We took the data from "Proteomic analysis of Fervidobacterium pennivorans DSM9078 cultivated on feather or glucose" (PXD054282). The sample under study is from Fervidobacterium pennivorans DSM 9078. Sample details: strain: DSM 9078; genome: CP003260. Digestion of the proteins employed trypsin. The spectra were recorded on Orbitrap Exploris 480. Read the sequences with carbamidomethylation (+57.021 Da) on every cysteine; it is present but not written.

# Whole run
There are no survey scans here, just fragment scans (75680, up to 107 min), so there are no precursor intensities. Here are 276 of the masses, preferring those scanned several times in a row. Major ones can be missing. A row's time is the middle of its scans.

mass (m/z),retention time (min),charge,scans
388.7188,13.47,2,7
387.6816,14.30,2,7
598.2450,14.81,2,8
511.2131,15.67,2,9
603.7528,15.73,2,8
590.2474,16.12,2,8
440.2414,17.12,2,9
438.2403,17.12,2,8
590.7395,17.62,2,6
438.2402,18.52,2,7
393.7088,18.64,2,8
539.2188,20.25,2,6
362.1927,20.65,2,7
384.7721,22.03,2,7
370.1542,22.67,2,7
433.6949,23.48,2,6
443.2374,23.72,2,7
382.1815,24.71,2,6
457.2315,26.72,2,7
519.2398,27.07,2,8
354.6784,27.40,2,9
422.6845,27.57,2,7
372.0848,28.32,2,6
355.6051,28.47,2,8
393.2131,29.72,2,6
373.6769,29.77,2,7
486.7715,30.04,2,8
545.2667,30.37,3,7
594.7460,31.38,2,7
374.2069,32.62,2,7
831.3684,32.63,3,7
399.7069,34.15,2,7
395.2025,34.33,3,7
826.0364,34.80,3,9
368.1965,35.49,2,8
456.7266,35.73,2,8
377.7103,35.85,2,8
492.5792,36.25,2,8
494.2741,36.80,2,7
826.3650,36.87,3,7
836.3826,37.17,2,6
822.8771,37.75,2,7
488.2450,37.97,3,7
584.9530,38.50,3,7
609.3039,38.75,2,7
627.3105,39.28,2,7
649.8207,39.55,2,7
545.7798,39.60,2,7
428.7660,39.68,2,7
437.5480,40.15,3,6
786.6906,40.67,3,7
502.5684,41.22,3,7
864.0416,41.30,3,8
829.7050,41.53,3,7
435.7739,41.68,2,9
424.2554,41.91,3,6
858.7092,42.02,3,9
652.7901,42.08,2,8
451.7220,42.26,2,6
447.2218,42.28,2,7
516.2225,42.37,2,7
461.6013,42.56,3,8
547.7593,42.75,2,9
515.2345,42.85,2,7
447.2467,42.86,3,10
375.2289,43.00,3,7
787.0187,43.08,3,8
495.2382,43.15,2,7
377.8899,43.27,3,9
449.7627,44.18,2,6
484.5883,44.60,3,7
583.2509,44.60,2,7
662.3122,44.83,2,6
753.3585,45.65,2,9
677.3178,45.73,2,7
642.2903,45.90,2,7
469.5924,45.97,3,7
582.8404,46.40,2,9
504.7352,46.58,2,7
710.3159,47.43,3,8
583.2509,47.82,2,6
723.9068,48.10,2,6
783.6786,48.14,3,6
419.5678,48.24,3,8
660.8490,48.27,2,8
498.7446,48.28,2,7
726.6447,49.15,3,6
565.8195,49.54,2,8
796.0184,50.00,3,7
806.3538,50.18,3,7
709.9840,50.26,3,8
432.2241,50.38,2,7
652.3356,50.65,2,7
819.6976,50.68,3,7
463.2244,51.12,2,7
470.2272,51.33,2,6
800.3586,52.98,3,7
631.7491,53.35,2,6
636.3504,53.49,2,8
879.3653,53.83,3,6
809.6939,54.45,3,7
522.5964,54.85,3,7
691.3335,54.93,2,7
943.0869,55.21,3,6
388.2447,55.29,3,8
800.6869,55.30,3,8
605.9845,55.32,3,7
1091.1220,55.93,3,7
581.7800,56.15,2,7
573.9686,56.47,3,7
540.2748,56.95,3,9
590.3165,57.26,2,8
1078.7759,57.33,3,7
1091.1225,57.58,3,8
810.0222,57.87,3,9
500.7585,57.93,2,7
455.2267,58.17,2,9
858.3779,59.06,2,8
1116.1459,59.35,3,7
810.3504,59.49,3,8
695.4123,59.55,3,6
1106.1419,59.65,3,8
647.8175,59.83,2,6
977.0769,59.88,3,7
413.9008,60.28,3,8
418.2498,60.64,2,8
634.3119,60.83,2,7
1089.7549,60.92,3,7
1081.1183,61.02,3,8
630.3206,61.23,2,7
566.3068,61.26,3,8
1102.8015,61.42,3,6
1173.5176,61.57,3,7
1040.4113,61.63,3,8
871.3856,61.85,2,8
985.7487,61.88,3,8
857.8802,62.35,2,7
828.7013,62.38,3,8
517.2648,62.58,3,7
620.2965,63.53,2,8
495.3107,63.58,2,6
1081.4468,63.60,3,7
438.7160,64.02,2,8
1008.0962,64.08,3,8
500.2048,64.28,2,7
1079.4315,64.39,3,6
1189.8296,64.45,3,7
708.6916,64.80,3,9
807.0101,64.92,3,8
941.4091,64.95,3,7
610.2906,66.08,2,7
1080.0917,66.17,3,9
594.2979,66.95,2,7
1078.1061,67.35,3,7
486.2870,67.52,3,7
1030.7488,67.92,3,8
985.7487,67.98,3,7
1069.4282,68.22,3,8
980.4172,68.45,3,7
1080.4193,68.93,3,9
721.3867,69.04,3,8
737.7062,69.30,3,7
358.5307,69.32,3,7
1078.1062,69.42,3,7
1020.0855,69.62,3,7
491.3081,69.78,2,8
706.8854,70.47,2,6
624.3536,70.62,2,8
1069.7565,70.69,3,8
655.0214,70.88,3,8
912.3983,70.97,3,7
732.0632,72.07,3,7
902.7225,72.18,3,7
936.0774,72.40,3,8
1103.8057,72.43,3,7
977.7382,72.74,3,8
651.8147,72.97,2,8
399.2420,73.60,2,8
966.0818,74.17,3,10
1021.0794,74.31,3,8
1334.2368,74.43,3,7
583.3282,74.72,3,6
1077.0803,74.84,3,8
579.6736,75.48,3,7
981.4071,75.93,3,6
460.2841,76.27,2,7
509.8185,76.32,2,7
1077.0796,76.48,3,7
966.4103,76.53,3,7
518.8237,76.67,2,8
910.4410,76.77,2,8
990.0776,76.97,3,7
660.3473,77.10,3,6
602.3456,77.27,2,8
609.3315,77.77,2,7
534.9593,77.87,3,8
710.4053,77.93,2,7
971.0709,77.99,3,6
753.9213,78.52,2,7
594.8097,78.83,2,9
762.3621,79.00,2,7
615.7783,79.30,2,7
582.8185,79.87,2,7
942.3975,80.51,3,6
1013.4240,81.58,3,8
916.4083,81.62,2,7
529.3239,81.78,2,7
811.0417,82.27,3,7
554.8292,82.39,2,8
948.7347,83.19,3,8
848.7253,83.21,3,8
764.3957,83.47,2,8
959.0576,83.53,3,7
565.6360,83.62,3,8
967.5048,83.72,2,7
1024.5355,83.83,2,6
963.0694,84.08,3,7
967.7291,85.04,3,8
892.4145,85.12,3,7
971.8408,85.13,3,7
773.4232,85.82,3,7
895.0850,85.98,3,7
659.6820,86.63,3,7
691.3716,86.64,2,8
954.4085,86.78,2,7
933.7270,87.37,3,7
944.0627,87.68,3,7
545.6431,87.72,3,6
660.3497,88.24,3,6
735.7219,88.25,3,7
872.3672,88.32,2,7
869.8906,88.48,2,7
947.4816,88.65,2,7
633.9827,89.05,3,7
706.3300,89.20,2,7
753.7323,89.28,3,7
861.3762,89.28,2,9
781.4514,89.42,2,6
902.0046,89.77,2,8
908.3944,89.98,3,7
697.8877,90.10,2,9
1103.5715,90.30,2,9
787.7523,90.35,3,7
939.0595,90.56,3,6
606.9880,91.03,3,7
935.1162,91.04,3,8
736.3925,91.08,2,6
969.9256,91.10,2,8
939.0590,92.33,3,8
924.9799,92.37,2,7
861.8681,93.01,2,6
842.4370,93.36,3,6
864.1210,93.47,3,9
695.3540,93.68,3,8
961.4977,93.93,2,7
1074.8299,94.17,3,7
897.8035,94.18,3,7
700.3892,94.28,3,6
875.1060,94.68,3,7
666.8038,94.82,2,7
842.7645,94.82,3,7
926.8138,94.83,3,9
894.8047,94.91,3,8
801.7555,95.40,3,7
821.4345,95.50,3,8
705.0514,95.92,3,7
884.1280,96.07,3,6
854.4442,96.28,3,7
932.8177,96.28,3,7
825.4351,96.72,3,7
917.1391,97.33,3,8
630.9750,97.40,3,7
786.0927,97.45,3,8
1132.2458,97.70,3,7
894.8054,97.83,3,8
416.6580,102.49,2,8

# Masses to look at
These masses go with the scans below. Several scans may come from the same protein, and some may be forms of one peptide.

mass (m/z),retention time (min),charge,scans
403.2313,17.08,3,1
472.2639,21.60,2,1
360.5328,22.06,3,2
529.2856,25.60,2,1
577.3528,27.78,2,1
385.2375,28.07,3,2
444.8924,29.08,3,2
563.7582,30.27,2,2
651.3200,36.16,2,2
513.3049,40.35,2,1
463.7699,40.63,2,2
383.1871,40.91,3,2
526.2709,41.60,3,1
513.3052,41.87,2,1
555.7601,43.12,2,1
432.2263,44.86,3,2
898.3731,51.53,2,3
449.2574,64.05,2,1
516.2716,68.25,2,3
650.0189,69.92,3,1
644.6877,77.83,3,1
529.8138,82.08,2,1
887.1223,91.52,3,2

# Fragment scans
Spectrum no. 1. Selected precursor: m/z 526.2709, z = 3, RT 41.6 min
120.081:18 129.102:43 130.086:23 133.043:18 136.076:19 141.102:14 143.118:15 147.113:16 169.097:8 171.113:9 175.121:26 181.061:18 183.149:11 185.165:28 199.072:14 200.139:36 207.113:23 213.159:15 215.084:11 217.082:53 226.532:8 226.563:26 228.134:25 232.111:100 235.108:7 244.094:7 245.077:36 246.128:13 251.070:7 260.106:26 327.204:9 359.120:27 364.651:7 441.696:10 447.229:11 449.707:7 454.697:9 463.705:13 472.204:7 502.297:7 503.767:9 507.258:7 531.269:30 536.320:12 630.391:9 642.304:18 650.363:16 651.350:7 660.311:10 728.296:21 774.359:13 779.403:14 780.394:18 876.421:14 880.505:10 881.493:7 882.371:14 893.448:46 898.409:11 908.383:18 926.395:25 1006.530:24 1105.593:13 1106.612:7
Interpretation: DENIVINENGGKFK
Probability correct: 99%
From: Valine--tRNA ligase (valS, H9UBI1)
Assigned peaks: 120.081 (F immonium), 129.102 (y1-H2O), 130.086 (y1-NH3), 147.113 (y1), 217.082 (a2), 245.077 (b2), 327.204 (int NIV), 359.120 (b3), 447.229 (y8++), 472.204 (b4), 503.767 (y9++), 536.320 (y5), 650.363 (y6), 779.403 (y7), 780.394 (b7-H2O), 876.421 (y8-NH3), 893.448 (y8), 1006.530 (y9), 1105.593 (y10)

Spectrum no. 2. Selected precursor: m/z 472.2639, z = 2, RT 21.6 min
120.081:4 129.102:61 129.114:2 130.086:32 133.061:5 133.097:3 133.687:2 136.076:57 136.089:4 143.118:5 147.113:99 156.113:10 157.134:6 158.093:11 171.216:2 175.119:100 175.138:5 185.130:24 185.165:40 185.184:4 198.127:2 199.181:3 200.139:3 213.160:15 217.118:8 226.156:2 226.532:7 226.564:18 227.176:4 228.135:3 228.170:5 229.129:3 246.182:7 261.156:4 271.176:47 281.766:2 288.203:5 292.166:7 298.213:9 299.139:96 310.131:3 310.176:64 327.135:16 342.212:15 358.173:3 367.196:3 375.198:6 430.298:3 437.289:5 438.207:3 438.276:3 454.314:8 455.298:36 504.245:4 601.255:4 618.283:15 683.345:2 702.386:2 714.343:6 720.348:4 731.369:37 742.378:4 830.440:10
Interpretation: IVINENGGK
Probability correct: 99%
From: Valine--tRNA ligase (valS, H9UBI1)
Assigned peaks: 129.102 (y1-H2O), 130.086 (y1-NH3), 147.113 (y1), 185.165 (a2), 213.160 (b2), 261.156 (y3), 358.173 (y4-NH3), 375.198 (y4), 504.245 (y5), 601.255 (y6-NH3), 618.283 (y6), 714.343 (y7-NH3), 731.369 (y7), 830.440 (y8)

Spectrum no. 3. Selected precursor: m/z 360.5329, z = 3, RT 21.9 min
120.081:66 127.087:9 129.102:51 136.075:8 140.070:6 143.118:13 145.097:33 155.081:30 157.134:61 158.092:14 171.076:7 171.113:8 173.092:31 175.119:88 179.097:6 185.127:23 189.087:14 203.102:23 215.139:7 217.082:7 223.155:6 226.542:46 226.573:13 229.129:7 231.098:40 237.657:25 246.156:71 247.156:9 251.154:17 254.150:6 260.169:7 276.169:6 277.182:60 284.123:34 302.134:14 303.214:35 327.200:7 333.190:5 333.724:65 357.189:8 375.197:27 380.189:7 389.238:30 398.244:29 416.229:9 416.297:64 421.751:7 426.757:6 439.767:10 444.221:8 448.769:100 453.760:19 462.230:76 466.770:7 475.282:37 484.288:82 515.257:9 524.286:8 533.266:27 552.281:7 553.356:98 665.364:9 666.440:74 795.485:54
Interpretation: FKGLTASEAR
Probability correct: 99%
From: Valine--tRNA ligase (valS, H9UBI1)
Assigned peaks: 120.081 (F immonium), 158.092 (y1-NH3), 175.119 (y1), 179.097 (y3-H2O++), 229.129 (y2-NH3), 246.156 (y2), 276.169 (b2), 333.190 (b3), 357.189 (y3-H2O), 375.197 (y3), 444.221 (y4-H2O), 462.230 (y4), 515.257 (y5-H2O), 533.266 (y5)
Probably co-isolated: IATELHLKR (3+, m/z 360.89): 185.127 (b2), 303.214 (y2), 416.297 (y3), 553.356 (y4), 665.364 (b6), 666.440 (y5), 795.485 (y6)

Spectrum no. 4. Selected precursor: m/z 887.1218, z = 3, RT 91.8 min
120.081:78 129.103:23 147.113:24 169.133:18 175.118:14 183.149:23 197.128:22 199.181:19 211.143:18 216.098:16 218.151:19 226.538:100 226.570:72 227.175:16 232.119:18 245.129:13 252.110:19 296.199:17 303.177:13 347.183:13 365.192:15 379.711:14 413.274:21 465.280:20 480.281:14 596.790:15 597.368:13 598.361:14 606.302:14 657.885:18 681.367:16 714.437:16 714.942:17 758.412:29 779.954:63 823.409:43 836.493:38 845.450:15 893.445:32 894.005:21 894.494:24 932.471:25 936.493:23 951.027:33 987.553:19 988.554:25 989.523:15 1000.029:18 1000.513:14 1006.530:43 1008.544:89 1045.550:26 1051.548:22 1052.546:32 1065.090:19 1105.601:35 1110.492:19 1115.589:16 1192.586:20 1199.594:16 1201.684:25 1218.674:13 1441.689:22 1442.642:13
Against scan 1, this peptide measures about 1082.55 Da heavier. Shared peaks include scan 1's y1, y8, y9 and y10. Moved by the same mass: that scan's b3 to 1441.689 (b12 here).
Interpretation: HNLPFVDIFDENIVINENGGKFK
Probability correct: 90%
From: Valine--tRNA ligase (valS, H9UBI1)
Assigned peaks: 120.081 (F immonium), 129.103 (y1-H2O), 147.113 (y1), 252.110 (b2), 347.183 (b3-H2O), 365.192 (b3), 823.409 (b7), 893.445 (y8), 932.471 (b16-NH3++), 936.493 (b8), 1006.530 (y9), 1105.601 (y10), 1218.674 (y11), 1441.689 (b12)

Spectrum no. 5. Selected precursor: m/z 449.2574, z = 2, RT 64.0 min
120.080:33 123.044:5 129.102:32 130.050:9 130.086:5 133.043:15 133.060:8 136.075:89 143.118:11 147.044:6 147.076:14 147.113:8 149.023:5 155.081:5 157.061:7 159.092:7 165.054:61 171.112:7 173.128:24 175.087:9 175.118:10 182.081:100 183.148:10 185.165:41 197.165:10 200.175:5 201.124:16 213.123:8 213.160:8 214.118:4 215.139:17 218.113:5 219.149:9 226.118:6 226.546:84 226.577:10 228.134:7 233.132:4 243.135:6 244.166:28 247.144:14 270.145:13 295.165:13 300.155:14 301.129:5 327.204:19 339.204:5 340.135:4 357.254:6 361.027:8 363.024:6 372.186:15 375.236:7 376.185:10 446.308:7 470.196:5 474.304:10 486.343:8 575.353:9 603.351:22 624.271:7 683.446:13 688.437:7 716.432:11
Interpretation: KVFVELY
Probability correct: 90%
From: Valine--tRNA ligase (valS, H9UBI1)
Assigned peaks: 120.080 (F immonium), 136.075 (Y immonium), 182.081 (y1), 200.175 (a2), 295.165 (y2), 375.236 (b3), 376.185 (int FVE), 446.308 (a4), 474.304 (b4), 575.353 (a5), 603.351 (b5), 688.437 (a6), 716.432 (b6)

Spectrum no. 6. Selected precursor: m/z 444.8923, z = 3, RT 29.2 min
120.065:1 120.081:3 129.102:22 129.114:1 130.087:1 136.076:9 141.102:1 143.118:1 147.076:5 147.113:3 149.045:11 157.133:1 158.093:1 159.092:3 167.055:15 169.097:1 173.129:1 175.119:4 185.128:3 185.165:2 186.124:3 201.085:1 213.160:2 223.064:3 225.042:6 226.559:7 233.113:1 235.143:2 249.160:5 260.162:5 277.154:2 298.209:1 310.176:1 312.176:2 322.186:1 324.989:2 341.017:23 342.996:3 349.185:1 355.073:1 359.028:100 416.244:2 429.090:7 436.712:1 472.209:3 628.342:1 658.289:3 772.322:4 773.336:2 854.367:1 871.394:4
Interpretation: GKYIVNWCHR
Probability correct: 90%
From: Valine--tRNA ligase (valS, H9UBI1)
Assigned peaks: 129.114 (R immonium), 136.076 (Y immonium), 158.093 (y1-NH3), 159.092 (W immonium), 169.097 (b2-NH3), 175.119 (y1), 186.124 (b2), 312.176 (y2), 349.185 (b3), 472.209 (y3), 658.289 (y4), 772.322 (y5), 854.367 (y6-NH3), 871.394 (y6)

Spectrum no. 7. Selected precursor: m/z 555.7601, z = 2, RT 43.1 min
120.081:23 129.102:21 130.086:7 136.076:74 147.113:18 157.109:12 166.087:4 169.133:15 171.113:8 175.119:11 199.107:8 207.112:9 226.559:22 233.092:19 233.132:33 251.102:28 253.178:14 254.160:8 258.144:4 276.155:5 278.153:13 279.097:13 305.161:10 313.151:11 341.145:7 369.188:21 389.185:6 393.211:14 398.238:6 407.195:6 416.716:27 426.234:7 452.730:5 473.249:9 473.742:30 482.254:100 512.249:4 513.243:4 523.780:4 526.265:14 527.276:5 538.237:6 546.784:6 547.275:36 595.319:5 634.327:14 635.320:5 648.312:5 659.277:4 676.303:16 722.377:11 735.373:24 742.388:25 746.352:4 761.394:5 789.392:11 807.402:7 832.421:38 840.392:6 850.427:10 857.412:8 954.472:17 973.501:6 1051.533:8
Interpretation: YDPTNIEMK
Probability correct: 99%
From: Valine--tRNA ligase (valS, H9UBI1)
Assigned peaks: 129.102 (y1-H2O), 130.086 (y1-NH3), 136.076 (Y immonium), 147.113 (y1), 251.102 (a2), 278.153 (y2), 279.097 (b2), 313.151 (int PTN), 389.185 (y3-H2O), 407.195 (y3), 416.716 (y7++), 426.234 (int PTNI), 634.327 (y5), 735.373 (y6), 832.421 (y7)

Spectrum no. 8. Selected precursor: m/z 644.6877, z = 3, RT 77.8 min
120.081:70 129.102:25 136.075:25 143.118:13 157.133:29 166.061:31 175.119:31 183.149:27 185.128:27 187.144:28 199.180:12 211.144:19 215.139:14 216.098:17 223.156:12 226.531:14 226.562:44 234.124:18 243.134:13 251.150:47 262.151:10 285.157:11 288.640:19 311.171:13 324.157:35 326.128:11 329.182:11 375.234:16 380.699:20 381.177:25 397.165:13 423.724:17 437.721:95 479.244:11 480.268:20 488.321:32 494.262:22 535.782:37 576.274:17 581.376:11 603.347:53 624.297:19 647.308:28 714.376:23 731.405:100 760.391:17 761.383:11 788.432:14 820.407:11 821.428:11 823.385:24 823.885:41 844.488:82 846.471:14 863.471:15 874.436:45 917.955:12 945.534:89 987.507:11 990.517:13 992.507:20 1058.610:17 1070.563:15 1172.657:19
Interpretation: IHMGHALNITIQDILSR
Probability correct: 99%
From: Valine--tRNA ligase (valS, H9UBI1)
Assigned peaks: 157.133 (int AL-CO), 175.119 (y1), 185.128 (int AL), 187.144 (int IT-CO), 215.139 (int IT), 223.156 (a2), 251.150 (b2), 262.151 (y2), 288.640 (b5++), 311.171 (int NIT-H2O), 324.157 (b6++), 326.128 (int HMG), 329.182 (int NIT), 375.234 (y3), 380.699 (b7++), 397.165 (int MGHA), 437.721 (b8++), 488.321 (y4), 494.262 (b9++), 535.782 (b10-H2O++), 576.274 (b5), 603.347 (y5), 647.308 (b6), 714.376 (y6-NH3), 731.405 (y6), 760.391 (b7), 844.488 (y7), 874.436 (b8), 945.534 (y8), 987.507 (b9), 1058.610 (y9), 1070.563 (b10-H2O), 1172.657 (y10)

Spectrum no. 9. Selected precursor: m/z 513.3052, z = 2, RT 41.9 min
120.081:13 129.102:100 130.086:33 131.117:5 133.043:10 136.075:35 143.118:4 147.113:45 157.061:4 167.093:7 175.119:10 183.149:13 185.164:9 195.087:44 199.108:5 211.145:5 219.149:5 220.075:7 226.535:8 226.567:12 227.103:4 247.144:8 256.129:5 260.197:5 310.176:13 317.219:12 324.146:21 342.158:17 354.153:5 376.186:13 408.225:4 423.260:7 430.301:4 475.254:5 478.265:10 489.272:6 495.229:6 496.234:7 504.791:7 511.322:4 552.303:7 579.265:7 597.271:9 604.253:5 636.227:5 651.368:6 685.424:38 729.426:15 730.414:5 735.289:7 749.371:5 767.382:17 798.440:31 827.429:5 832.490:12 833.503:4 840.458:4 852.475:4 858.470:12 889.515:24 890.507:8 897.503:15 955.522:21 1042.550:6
Interpretation: KVFVELYK
Probability correct: 99%
From: Valine--tRNA ligase (valS, H9UBI1)
Assigned peaks: 120.081 (F immonium), 129.102 (y1-H2O), 130.086 (y1-NH3), 136.075 (Y immonium), 147.113 (y1), 211.145 (b2-NH3), 310.176 (y2), 376.186 (int FVE), 423.260 (y3), 475.254 (int VFVE), 489.272 (int FVEL), 504.791 (precursor-NH3++), 552.303 (y4), 651.368 (y5), 798.440 (y6), 897.503 (y7)

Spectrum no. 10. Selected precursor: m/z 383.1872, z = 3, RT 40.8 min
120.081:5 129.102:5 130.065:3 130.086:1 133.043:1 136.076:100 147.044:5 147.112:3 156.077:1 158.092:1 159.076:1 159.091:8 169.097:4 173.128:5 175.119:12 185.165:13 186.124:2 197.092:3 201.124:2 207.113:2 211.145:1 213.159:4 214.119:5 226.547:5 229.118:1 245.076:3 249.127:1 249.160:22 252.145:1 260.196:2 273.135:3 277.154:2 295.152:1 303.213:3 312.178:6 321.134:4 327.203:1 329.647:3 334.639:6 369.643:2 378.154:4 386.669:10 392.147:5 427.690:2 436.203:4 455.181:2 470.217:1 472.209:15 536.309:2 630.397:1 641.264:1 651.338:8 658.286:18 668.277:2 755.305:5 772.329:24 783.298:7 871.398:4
Against scan 6, the neutral mass is about 185.12 Da lighter. Recurring here: that scan's y1, y2, y3, y4, y5 and y6.
Interpretation: YIVNWCHR
Probability correct: 99%
From: Valine--tRNA ligase (valS, H9UBI1)
Assigned peaks: 133.043 (C(cam) immonium), 136.076 (Y immonium), 158.092 (y1-NH3), 159.091 (W immonium), 175.119 (y1), 185.165 (int IV-CO), 186.124 (int VN-CO), 213.159 (int IV), 214.119 (int VN), 249.160 (a2), 277.154 (b2), 295.152 (y2-NH3), 312.178 (y2), 321.134 (y4-NH3++), 327.203 (int IVN), 329.647 (y4++), 378.154 (y5-NH3++), 386.669 (y5++), 427.690 (y6-NH3++), 436.203 (y6++), 455.181 (y3-NH3), 472.209 (y3), 641.264 (y4-NH3), 658.286 (y4), 755.305 (y5-NH3), 772.329 (y5), 871.398 (y6)

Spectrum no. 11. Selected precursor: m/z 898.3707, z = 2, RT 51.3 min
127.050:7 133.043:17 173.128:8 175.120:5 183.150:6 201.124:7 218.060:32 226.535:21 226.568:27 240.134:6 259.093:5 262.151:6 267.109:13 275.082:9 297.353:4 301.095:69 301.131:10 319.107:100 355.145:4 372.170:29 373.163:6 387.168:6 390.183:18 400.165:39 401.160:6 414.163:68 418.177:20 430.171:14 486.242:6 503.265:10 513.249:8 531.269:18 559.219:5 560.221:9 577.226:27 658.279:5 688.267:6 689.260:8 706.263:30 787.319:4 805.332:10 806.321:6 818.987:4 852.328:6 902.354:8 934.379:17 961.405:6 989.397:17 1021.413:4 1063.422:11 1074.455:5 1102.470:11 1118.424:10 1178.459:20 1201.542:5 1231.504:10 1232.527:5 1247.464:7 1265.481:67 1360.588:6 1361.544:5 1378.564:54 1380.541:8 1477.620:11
Interpretation: CGTVLSDEEVEYHEE
Probability correct: 99%
From: Valine--tRNA ligase (valS, H9UBI1)
Assigned peaks: 133.043 (a1), 173.128 (int TV-CO), 201.124 (int TV), 218.060 (b2), 259.093 (y2-H2O), 267.109 (int HE), 301.095 (b3-H2O), 301.131 (int YH), 319.107 (b3), 390.183 (a4), 400.165 (b4-H2O), 414.163 (y3), 418.177 (b4), 430.171 (int EYH), 513.249 (b5-H2O), 559.219 (y4-H2O), 577.226 (y4), 706.263 (y5), 787.319 (y6-H2O), 805.332 (y6), 934.379 (y7), 1063.422 (y8), 1178.459 (y9), 1247.464 (y10-H2O), 1265.481 (y10), 1378.564 (y11), 1477.620 (y12)

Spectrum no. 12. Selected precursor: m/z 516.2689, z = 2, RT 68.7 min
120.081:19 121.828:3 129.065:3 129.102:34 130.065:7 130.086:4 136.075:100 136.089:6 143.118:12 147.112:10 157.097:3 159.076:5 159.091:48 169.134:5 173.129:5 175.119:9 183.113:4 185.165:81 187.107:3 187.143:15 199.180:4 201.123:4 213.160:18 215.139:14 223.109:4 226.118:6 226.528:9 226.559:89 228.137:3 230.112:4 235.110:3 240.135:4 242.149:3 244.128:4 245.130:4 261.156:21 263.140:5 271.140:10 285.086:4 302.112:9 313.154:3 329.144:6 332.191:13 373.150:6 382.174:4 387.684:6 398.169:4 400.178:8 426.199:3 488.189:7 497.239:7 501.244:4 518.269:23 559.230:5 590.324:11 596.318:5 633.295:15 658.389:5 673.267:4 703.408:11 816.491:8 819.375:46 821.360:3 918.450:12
Interpretation: IVWDWANK
Probability correct: 99%
From: Valine--tRNA ligase (valS, H9UBI1)
Assigned peaks: 129.102 (y1-H2O), 130.086 (y1-NH3), 147.112 (y1), 159.091 (W immonium), 185.165 (a2), 213.160 (b2), 244.128 (y2-NH3), 261.156 (y2), 332.191 (y3), 373.150 (int DWA), 488.189 (int WDW), 501.244 (y4-NH3), 518.269 (y4), 559.230 (int WDWA), 633.295 (y5), 819.375 (y6), 918.450 (y7)

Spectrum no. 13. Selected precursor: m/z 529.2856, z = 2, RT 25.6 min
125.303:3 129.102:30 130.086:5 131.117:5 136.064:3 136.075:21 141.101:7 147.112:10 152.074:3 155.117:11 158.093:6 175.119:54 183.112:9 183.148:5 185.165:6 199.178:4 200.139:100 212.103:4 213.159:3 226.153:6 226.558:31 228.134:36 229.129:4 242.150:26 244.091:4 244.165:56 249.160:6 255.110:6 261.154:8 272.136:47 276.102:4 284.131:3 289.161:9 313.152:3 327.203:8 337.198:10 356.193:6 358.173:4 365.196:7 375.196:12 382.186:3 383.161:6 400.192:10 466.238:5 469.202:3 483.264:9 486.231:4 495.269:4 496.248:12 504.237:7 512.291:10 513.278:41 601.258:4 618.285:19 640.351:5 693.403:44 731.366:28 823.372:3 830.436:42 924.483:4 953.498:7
Against scan 2, the neutral mass is about 114.04 Da heavier. Shared peaks include scan 2's y1, y3, y4, y5, y6, y7 and y8. Shifted by that mass: that scan's b2 to 327.203 (b3 here).
Interpretation: NIVINENGGK
Probability correct: 99%
From: Valine--tRNA ligase (valS, H9UBI1)
Assigned peaks: 129.102 (y1-H2O), 130.086 (y1-NH3), 147.112 (y1), 200.139 (a2), 228.134 (b2), 261.154 (y3), 327.203 (b3), 358.173 (y4-NH3), 375.196 (y4), 486.231 (y5-H2O), 504.237 (y5), 601.258 (y6-NH3), 618.285 (y6), 731.366 (y7), 830.436 (y8)

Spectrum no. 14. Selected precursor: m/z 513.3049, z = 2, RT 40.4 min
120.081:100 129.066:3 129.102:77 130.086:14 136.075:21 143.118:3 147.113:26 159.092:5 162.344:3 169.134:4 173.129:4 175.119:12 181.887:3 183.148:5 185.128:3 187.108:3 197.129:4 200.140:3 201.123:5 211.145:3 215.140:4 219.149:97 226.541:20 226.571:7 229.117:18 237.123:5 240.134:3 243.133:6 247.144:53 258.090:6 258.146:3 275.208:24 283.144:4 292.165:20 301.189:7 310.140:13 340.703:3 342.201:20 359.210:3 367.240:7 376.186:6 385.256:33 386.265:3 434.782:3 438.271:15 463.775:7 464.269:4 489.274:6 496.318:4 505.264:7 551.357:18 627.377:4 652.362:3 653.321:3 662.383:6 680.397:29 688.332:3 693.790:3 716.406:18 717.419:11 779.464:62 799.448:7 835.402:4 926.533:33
Interpretation: VFVELYKK
Probability correct: 99%
From: Valine--tRNA ligase (valS, H9UBI1)
Assigned peaks: 120.081 (F immonium), 129.102 (y1-H2O), 130.086 (y1-NH3), 136.075 (Y immonium), 147.113 (y1), 201.123 (int VE-CO), 215.140 (int EL-CO), 219.149 (a2), 229.117 (int VE), 243.133 (int EL), 247.144 (b2), 275.208 (y2), 292.165 (int YK), 340.703 (y5++), 342.201 (int VEL), 376.186 (int FVE), 438.271 (y3), 463.775 (y7++), 489.274 (int FVEL), 505.264 (int VELY), 551.357 (y4), 662.383 (y5-H2O), 680.397 (y5), 779.464 (y6), 926.533 (y7)

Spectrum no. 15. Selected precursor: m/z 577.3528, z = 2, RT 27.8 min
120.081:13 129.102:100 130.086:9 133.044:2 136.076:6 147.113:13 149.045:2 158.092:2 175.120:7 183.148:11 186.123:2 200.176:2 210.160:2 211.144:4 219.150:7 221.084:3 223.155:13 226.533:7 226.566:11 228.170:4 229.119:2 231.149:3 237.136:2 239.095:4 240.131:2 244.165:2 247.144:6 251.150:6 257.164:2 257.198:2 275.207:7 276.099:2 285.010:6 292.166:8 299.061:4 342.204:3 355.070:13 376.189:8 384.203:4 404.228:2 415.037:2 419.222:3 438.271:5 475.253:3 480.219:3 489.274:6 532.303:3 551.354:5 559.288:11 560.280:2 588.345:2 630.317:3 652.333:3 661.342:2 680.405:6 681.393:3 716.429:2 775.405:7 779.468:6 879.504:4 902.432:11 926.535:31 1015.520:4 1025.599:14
Against scan 9, the neutral mass is about 128.10 Da heavier. Recurring here: scan 9's y1. Moved by the same mass: scan 9's y2 to 438.271 (y3 here), y3 to 551.354 (y4 here), y4 to 680.405 (y5 here), y5 to 779.468 (y6 here), y6 to 926.535 (y7 here).
Interpretation: KVFVELYKK
Probability correct: 99%
From: Valine--tRNA ligase (valS, H9UBI1)
Assigned peaks: 120.081 (F immonium), 129.102 (y1-H2O), 130.086 (y1-NH3), 136.076 (Y immonium), 147.113 (y1), 200.176 (a2), 210.160 (b2-H2O), 211.144 (b2-NH3), 228.170 (b2), 257.198 (y2-H2O), 275.207 (y2), 342.204 (int VEL), 376.189 (int FVE), 438.271 (y3), 475.253 (int VFVE), 489.274 (int FVEL), 551.354 (y4), 680.405 (y5), 716.429 (b6), 779.468 (y6), 879.504 (b7), 926.535 (y7), 1025.599 (y8)

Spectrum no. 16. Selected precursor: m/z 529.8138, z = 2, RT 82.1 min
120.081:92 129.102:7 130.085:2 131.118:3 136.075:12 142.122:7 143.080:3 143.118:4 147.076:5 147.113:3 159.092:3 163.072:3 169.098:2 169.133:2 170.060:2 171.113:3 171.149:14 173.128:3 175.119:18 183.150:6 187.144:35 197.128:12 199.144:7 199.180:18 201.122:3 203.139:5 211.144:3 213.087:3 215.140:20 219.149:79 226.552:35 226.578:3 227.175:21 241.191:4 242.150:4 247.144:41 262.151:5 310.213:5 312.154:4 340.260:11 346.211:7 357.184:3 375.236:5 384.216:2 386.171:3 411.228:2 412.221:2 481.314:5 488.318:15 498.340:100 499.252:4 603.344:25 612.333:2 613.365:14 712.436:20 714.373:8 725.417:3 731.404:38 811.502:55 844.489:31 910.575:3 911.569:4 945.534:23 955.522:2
Compared with scan 8, this peptide measures about 873.43 Da lighter. Shared peaks include scan 8's y1, y2, y3, y4, y5, y6, y7 and y8.
Interpretation: ITIQDILSR
Probability correct: 99%
From: Valine--tRNA ligase (valS, H9UBI1)
Assigned peaks: 175.119 (y1), 187.144 (a2), 197.128 (b2-H2O), 215.140 (b2), 262.151 (y2), 310.213 (b3-H2O), 375.236 (y3), 488.318 (y4), 603.344 (y5), 714.373 (y6-NH3), 731.404 (y6), 844.489 (y7), 945.534 (y8)

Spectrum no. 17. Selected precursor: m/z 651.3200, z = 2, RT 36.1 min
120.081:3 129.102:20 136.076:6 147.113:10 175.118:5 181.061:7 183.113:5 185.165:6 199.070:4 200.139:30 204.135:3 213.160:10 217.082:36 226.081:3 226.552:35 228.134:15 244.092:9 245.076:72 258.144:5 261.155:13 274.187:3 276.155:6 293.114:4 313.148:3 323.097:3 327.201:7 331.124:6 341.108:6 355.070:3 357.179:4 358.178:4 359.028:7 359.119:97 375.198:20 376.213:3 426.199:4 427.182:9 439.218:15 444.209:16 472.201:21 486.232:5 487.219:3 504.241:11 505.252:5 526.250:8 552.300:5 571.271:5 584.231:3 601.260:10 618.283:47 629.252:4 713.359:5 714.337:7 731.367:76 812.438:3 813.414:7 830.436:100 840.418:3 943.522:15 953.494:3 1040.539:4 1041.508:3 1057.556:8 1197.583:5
Compared with scan 13, this peptide measures about 244.07 Da heavier. The peaks in common include that scan's y1, y3, y4, y5, y6, y7 and y8. Shifted by that mass: that scan's b2 to 472.201 (b4 here), b3 to 571.271 (b5 here).
Interpretation: DENIVINENGGK
Probability correct: 99%
From: Valine--tRNA ligase (valS, H9UBI1)
Assigned peaks: 129.102 (y1-H2O), 147.113 (y1), 185.165 (int IV-CO), 200.139 (int NI-CO), 204.135 (y2), 213.160 (int IV), 217.082 (a2), 226.081 (int EN-H2O), 228.134 (int NI), 244.092 (int EN), 245.076 (b2), 261.155 (y3), 327.201 (int NIV), 331.124 (a3), 341.108 (b3-H2O), 357.179 (y7-H2O++), 359.119 (b3), 375.198 (y4), 444.209 (a4), 472.201 (b4), 486.232 (y5-H2O), 487.219 (y5-NH3), 504.241 (y5), 571.271 (b5), 601.260 (y6-NH3), 618.283 (y6), 713.359 (y7-H2O), 714.337 (y7-NH3), 731.367 (y7), 813.414 (y8-NH3), 830.436 (y8), 943.522 (y9), 1040.539 (y10-NH3), 1057.556 (y10)

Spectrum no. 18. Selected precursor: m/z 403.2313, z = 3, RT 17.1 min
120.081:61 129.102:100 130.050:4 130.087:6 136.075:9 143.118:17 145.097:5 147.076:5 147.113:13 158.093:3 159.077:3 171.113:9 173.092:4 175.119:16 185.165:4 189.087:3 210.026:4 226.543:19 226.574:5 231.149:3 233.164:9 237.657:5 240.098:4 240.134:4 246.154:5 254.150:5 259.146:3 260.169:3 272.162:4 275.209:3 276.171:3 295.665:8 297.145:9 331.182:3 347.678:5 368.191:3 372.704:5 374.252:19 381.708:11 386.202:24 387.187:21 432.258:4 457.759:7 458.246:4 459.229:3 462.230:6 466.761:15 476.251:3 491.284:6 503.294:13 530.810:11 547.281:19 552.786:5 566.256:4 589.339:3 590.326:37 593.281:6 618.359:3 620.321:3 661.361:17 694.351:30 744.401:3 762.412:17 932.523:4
Compared with scan 3, this peptide measures about 128.10 Da heavier. Recurring here: that scan's b2. Moved by the same mass: that scan's y2 to 374.252 (y3 here), y3 to 503.294 (y4 here), y4 to 590.326 (y5 here), y5 to 661.361 (y6 here).
Interpretation: FKGLTASEARK
Probability correct: 99%
From: Valine--tRNA ligase (valS, H9UBI1)
Assigned peaks: 120.081 (F immonium), 129.102 (y1-H2O), 130.087 (y1-NH3), 147.113 (y1), 158.093 (b3-H2O++), 254.150 (int GLT-H2O), 259.146 (b2-NH3), 272.162 (int GLT), 276.171 (b2), 295.665 (y5++), 331.182 (y6++), 372.704 (y7-H2O++), 374.252 (y3), 381.708 (y7++), 457.759 (y9-H2O++), 458.246 (y9-NH3++), 466.761 (y9++), 503.294 (y4), 530.810 (y10++), 590.326 (y5), 618.359 (b6), 661.361 (y6), 744.401 (y7-H2O), 762.412 (y7), 932.523 (y9)

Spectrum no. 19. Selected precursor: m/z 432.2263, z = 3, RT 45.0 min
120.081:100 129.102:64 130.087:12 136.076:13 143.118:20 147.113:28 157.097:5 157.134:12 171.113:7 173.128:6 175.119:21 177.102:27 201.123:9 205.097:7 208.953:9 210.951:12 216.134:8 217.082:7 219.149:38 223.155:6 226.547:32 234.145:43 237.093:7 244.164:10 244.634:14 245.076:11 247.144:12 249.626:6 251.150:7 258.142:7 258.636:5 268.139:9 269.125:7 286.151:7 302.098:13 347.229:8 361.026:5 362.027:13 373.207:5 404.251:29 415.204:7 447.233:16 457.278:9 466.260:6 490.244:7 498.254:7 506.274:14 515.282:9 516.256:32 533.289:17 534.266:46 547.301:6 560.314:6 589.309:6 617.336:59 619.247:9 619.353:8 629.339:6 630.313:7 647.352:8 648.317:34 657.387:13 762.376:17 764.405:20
Interpretation: ERFTLDEGLSK
Probability correct: 99%
From: Valine--tRNA ligase (valS, H9UBI1)
Assigned peaks: 120.081 (F immonium), 129.102 (y1-H2O), 130.087 (y1-NH3), 143.118 (int GL-CO), 147.113 (y1), 171.113 (int GL), 173.128 (int LS-CO), 201.123 (int LS), 216.134 (y2-H2O), 217.082 (int DE-CO), 234.145 (y2), 245.076 (int DE), 258.142 (y5-H2O++), 268.139 (b2-H2O), 269.125 (b2-NH3), 286.151 (b2), 302.098 (int DEG), 347.229 (y3), 404.251 (y4), 415.204 (b3-H2O), 506.274 (a4), 515.282 (y5-H2O), 516.256 (b4-H2O), 533.289 (y5), 534.266 (b4), 619.353 (a5), 629.339 (b5-H2O), 647.352 (b5), 648.317 (y6), 762.376 (b6)

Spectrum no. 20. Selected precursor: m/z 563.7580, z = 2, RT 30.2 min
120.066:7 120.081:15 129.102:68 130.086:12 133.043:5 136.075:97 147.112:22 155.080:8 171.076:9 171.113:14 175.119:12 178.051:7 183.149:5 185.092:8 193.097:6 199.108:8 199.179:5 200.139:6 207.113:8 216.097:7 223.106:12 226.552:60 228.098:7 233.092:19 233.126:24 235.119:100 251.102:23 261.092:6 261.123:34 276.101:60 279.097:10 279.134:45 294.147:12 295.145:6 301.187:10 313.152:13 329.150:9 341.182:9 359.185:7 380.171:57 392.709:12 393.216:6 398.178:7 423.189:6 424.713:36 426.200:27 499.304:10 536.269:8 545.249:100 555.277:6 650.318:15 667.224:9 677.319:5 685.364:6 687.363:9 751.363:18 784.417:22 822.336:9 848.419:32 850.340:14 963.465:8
Compared with scan 7, the neutral mass is about 16.00 Da heavier. The peaks in common include that scan's b2 and y1. Shifted by that mass: that scan's y2 to 294.147, y3 to 423.189, y5 to 650.318, y6 to 751.363, y7 to 848.419.
Interpretation: YDPTNIEM(ox)K
Probability correct: 99%
From: Valine--tRNA ligase (valS, H9UBI1)
Assigned peaks: 129.102 (y1-H2O), 130.086 (y1-NH3), 136.075 (Y immonium), 147.112 (y1), 251.102 (a2), 279.097 (b2), 294.147 (y2), 313.152 (int PTN), 423.189 (y3), 424.713 (y7++), 536.269 (y4), 555.277 (int PTNIE), 650.318 (y5), 687.363 (y6-CH4SO), 751.363 (y6), 784.417 (y7-CH4SO), 848.419 (y7)

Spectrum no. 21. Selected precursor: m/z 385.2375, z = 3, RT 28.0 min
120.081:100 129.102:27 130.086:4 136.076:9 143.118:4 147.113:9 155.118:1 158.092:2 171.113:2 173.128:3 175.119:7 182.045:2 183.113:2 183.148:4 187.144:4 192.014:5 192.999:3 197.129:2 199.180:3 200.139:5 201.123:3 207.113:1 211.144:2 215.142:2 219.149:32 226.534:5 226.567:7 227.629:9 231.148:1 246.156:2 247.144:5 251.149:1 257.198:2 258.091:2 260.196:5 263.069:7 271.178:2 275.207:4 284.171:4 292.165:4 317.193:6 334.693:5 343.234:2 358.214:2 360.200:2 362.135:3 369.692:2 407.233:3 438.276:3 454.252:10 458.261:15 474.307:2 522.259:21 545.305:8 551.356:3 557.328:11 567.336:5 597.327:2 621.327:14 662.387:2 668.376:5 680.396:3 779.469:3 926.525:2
Same neutral mass as scan 15, in a different charge state and at about the same time. Shared peaks include scan 15's y1, y2, y3, y4, y5, y6 and y7.
Interpretation: KVFVELYKK
Probability correct: 99%
From: Valine--tRNA ligase (valS, H9UBI1)
Assigned peaks: 120.081 (F immonium), 129.102 (y1-H2O), 130.086 (y1-NH3), 136.076 (Y immonium), 147.113 (y1), 211.144 (b2-NH3), 257.198 (y2-H2O), 275.207 (y2), 358.214 (b3-NH3), 438.276 (y3), 474.307 (b4), 551.356 (y4), 662.387 (y5-H2O), 680.396 (y5), 779.469 (y6), 926.525 (y7)

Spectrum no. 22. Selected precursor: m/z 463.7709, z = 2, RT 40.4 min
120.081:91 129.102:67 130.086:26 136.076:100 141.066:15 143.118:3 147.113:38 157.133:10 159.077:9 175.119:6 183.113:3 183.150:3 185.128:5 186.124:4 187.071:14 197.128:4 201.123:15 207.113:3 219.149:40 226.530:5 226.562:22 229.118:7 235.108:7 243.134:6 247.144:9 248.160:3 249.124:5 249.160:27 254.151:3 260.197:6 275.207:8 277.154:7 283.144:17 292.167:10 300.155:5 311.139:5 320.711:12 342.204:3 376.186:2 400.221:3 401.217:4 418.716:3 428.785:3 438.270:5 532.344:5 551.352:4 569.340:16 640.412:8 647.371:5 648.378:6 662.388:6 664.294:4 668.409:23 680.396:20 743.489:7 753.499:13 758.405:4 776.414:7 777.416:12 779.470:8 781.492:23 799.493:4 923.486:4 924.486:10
Relative to scan 14, the neutral mass is about 99.07 Da lighter. The peaks in common include scan 14's y1, y2, y3, y4, y5 and y6.
Interpretation: FVELYKK
Probability correct: 99%
From: Valine--tRNA ligase (valS, H9UBI1)
Assigned peaks: 120.081 (F immonium), 129.102 (y1-H2O), 130.086 (y1-NH3), 136.076 (Y immonium), 147.113 (y1), 201.123 (int VE-CO), 219.149 (a2), 229.118 (int VE), 243.134 (int EL), 247.144 (b2), 249.160 (int LY-CO), 275.207 (y2), 277.154 (int LY), 292.167 (int YK), 342.204 (int VEL), 376.186 (b3), 438.270 (y3), 551.352 (y4), 662.388 (y5-H2O), 680.396 (y5), 779.470 (y6)

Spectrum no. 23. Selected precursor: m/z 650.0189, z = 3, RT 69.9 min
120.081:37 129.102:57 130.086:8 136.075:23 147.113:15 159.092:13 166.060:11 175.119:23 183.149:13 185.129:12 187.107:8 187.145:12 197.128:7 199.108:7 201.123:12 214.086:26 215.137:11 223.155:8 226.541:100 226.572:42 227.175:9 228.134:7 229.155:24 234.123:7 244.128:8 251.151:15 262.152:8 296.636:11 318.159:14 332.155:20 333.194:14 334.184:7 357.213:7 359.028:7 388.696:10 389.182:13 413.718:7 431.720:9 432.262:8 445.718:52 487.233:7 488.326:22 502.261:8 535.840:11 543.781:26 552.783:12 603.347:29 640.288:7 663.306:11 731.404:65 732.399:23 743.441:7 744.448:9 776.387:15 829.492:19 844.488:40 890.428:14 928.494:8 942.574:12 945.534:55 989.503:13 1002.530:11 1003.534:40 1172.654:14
Compared with scan 8, the neutral mass is about 15.99 Da heavier. Shared peaks include scan 8's b2, y1, y2, y5, y6, y7, y8 and y10. Shifted by that mass, divided by the ion's charge: that scan's b5++ to 296.636, b6 to 663.306, b6++ to 332.155, b7 to 776.387, b7++ to 388.696.
Interpretation: IHM(ox)GHALNITIQDILSR
Probability correct: 99%
From: Valine--tRNA ligase (valS, H9UBI1)
Assigned peaks: 175.119 (y1), 185.129 (int AL), 187.145 (int IT-CO), 197.128 (int IT-H2O), 201.123 (int LS), 215.137 (int IT), 223.155 (a2), 227.175 (int IL), 228.134 (int LN), 251.151 (b2), 262.152 (y2), 296.636 (b5++), 332.155 (b6++), 334.184 (b3-CH4SO), 388.696 (b7++), 445.718 (b8++), 502.261 (b9++), 543.781 (b10-H2O++), 552.783 (b10++), 603.347 (y5), 663.306 (b6), 731.404 (y6), 776.387 (b7), 844.488 (y7), 890.428 (b8), 945.534 (y8), 1172.654 (y10)

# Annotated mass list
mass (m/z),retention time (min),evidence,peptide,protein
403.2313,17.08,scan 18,FKGLTASEARK,valS
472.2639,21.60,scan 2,IVINENGGK,valS
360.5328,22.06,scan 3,FKGLTASEAR,valS
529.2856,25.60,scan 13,NIVINENGGK,valS
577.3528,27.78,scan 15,KVFVELYKK,valS
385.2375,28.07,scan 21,KVFVELYKK,valS
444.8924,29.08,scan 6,GKYIVNWCHR,valS
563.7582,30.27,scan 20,YDPTNIEM(ox)K,valS
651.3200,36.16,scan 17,DENIVINENGGK,valS
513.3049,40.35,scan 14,VFVELYKK,valS
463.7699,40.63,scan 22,FVELYKK,valS
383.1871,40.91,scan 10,YIVNWCHR,valS
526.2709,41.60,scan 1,DENIVINENGGKFK,valS
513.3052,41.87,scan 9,KVFVELYK,valS
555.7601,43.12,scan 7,YDPTNIEMK,valS
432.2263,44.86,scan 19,ERFTLDEGLSK,valS
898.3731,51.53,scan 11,CGTVLSDEEVEYHEE,valS
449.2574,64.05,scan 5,KVFVELY,valS
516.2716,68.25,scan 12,IVWDWANK,valS
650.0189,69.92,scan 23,IHM(ox)GHALNITIQDILSR,valS
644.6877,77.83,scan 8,IHMGHALNITIQDILSR,valS
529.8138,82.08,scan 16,ITIQDILSR,valS
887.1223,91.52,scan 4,HNLPFVDIFDENIVINENGGKFK,valS

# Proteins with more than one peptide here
- Scans 1, 2, 3, 4, 5, 6, 7, 8, 9, 10, 11, 12, 13, 14, 15, 16, 17, 18, 19, 20, 21, 22 and 23: 20 peptides of Valine--tRNA ligase (valS, H9UBI1). These scans cover residues 7-15, 48-64, 112-119, 140-150, 154-162, 168-192 and 286-317 of its 867 residues.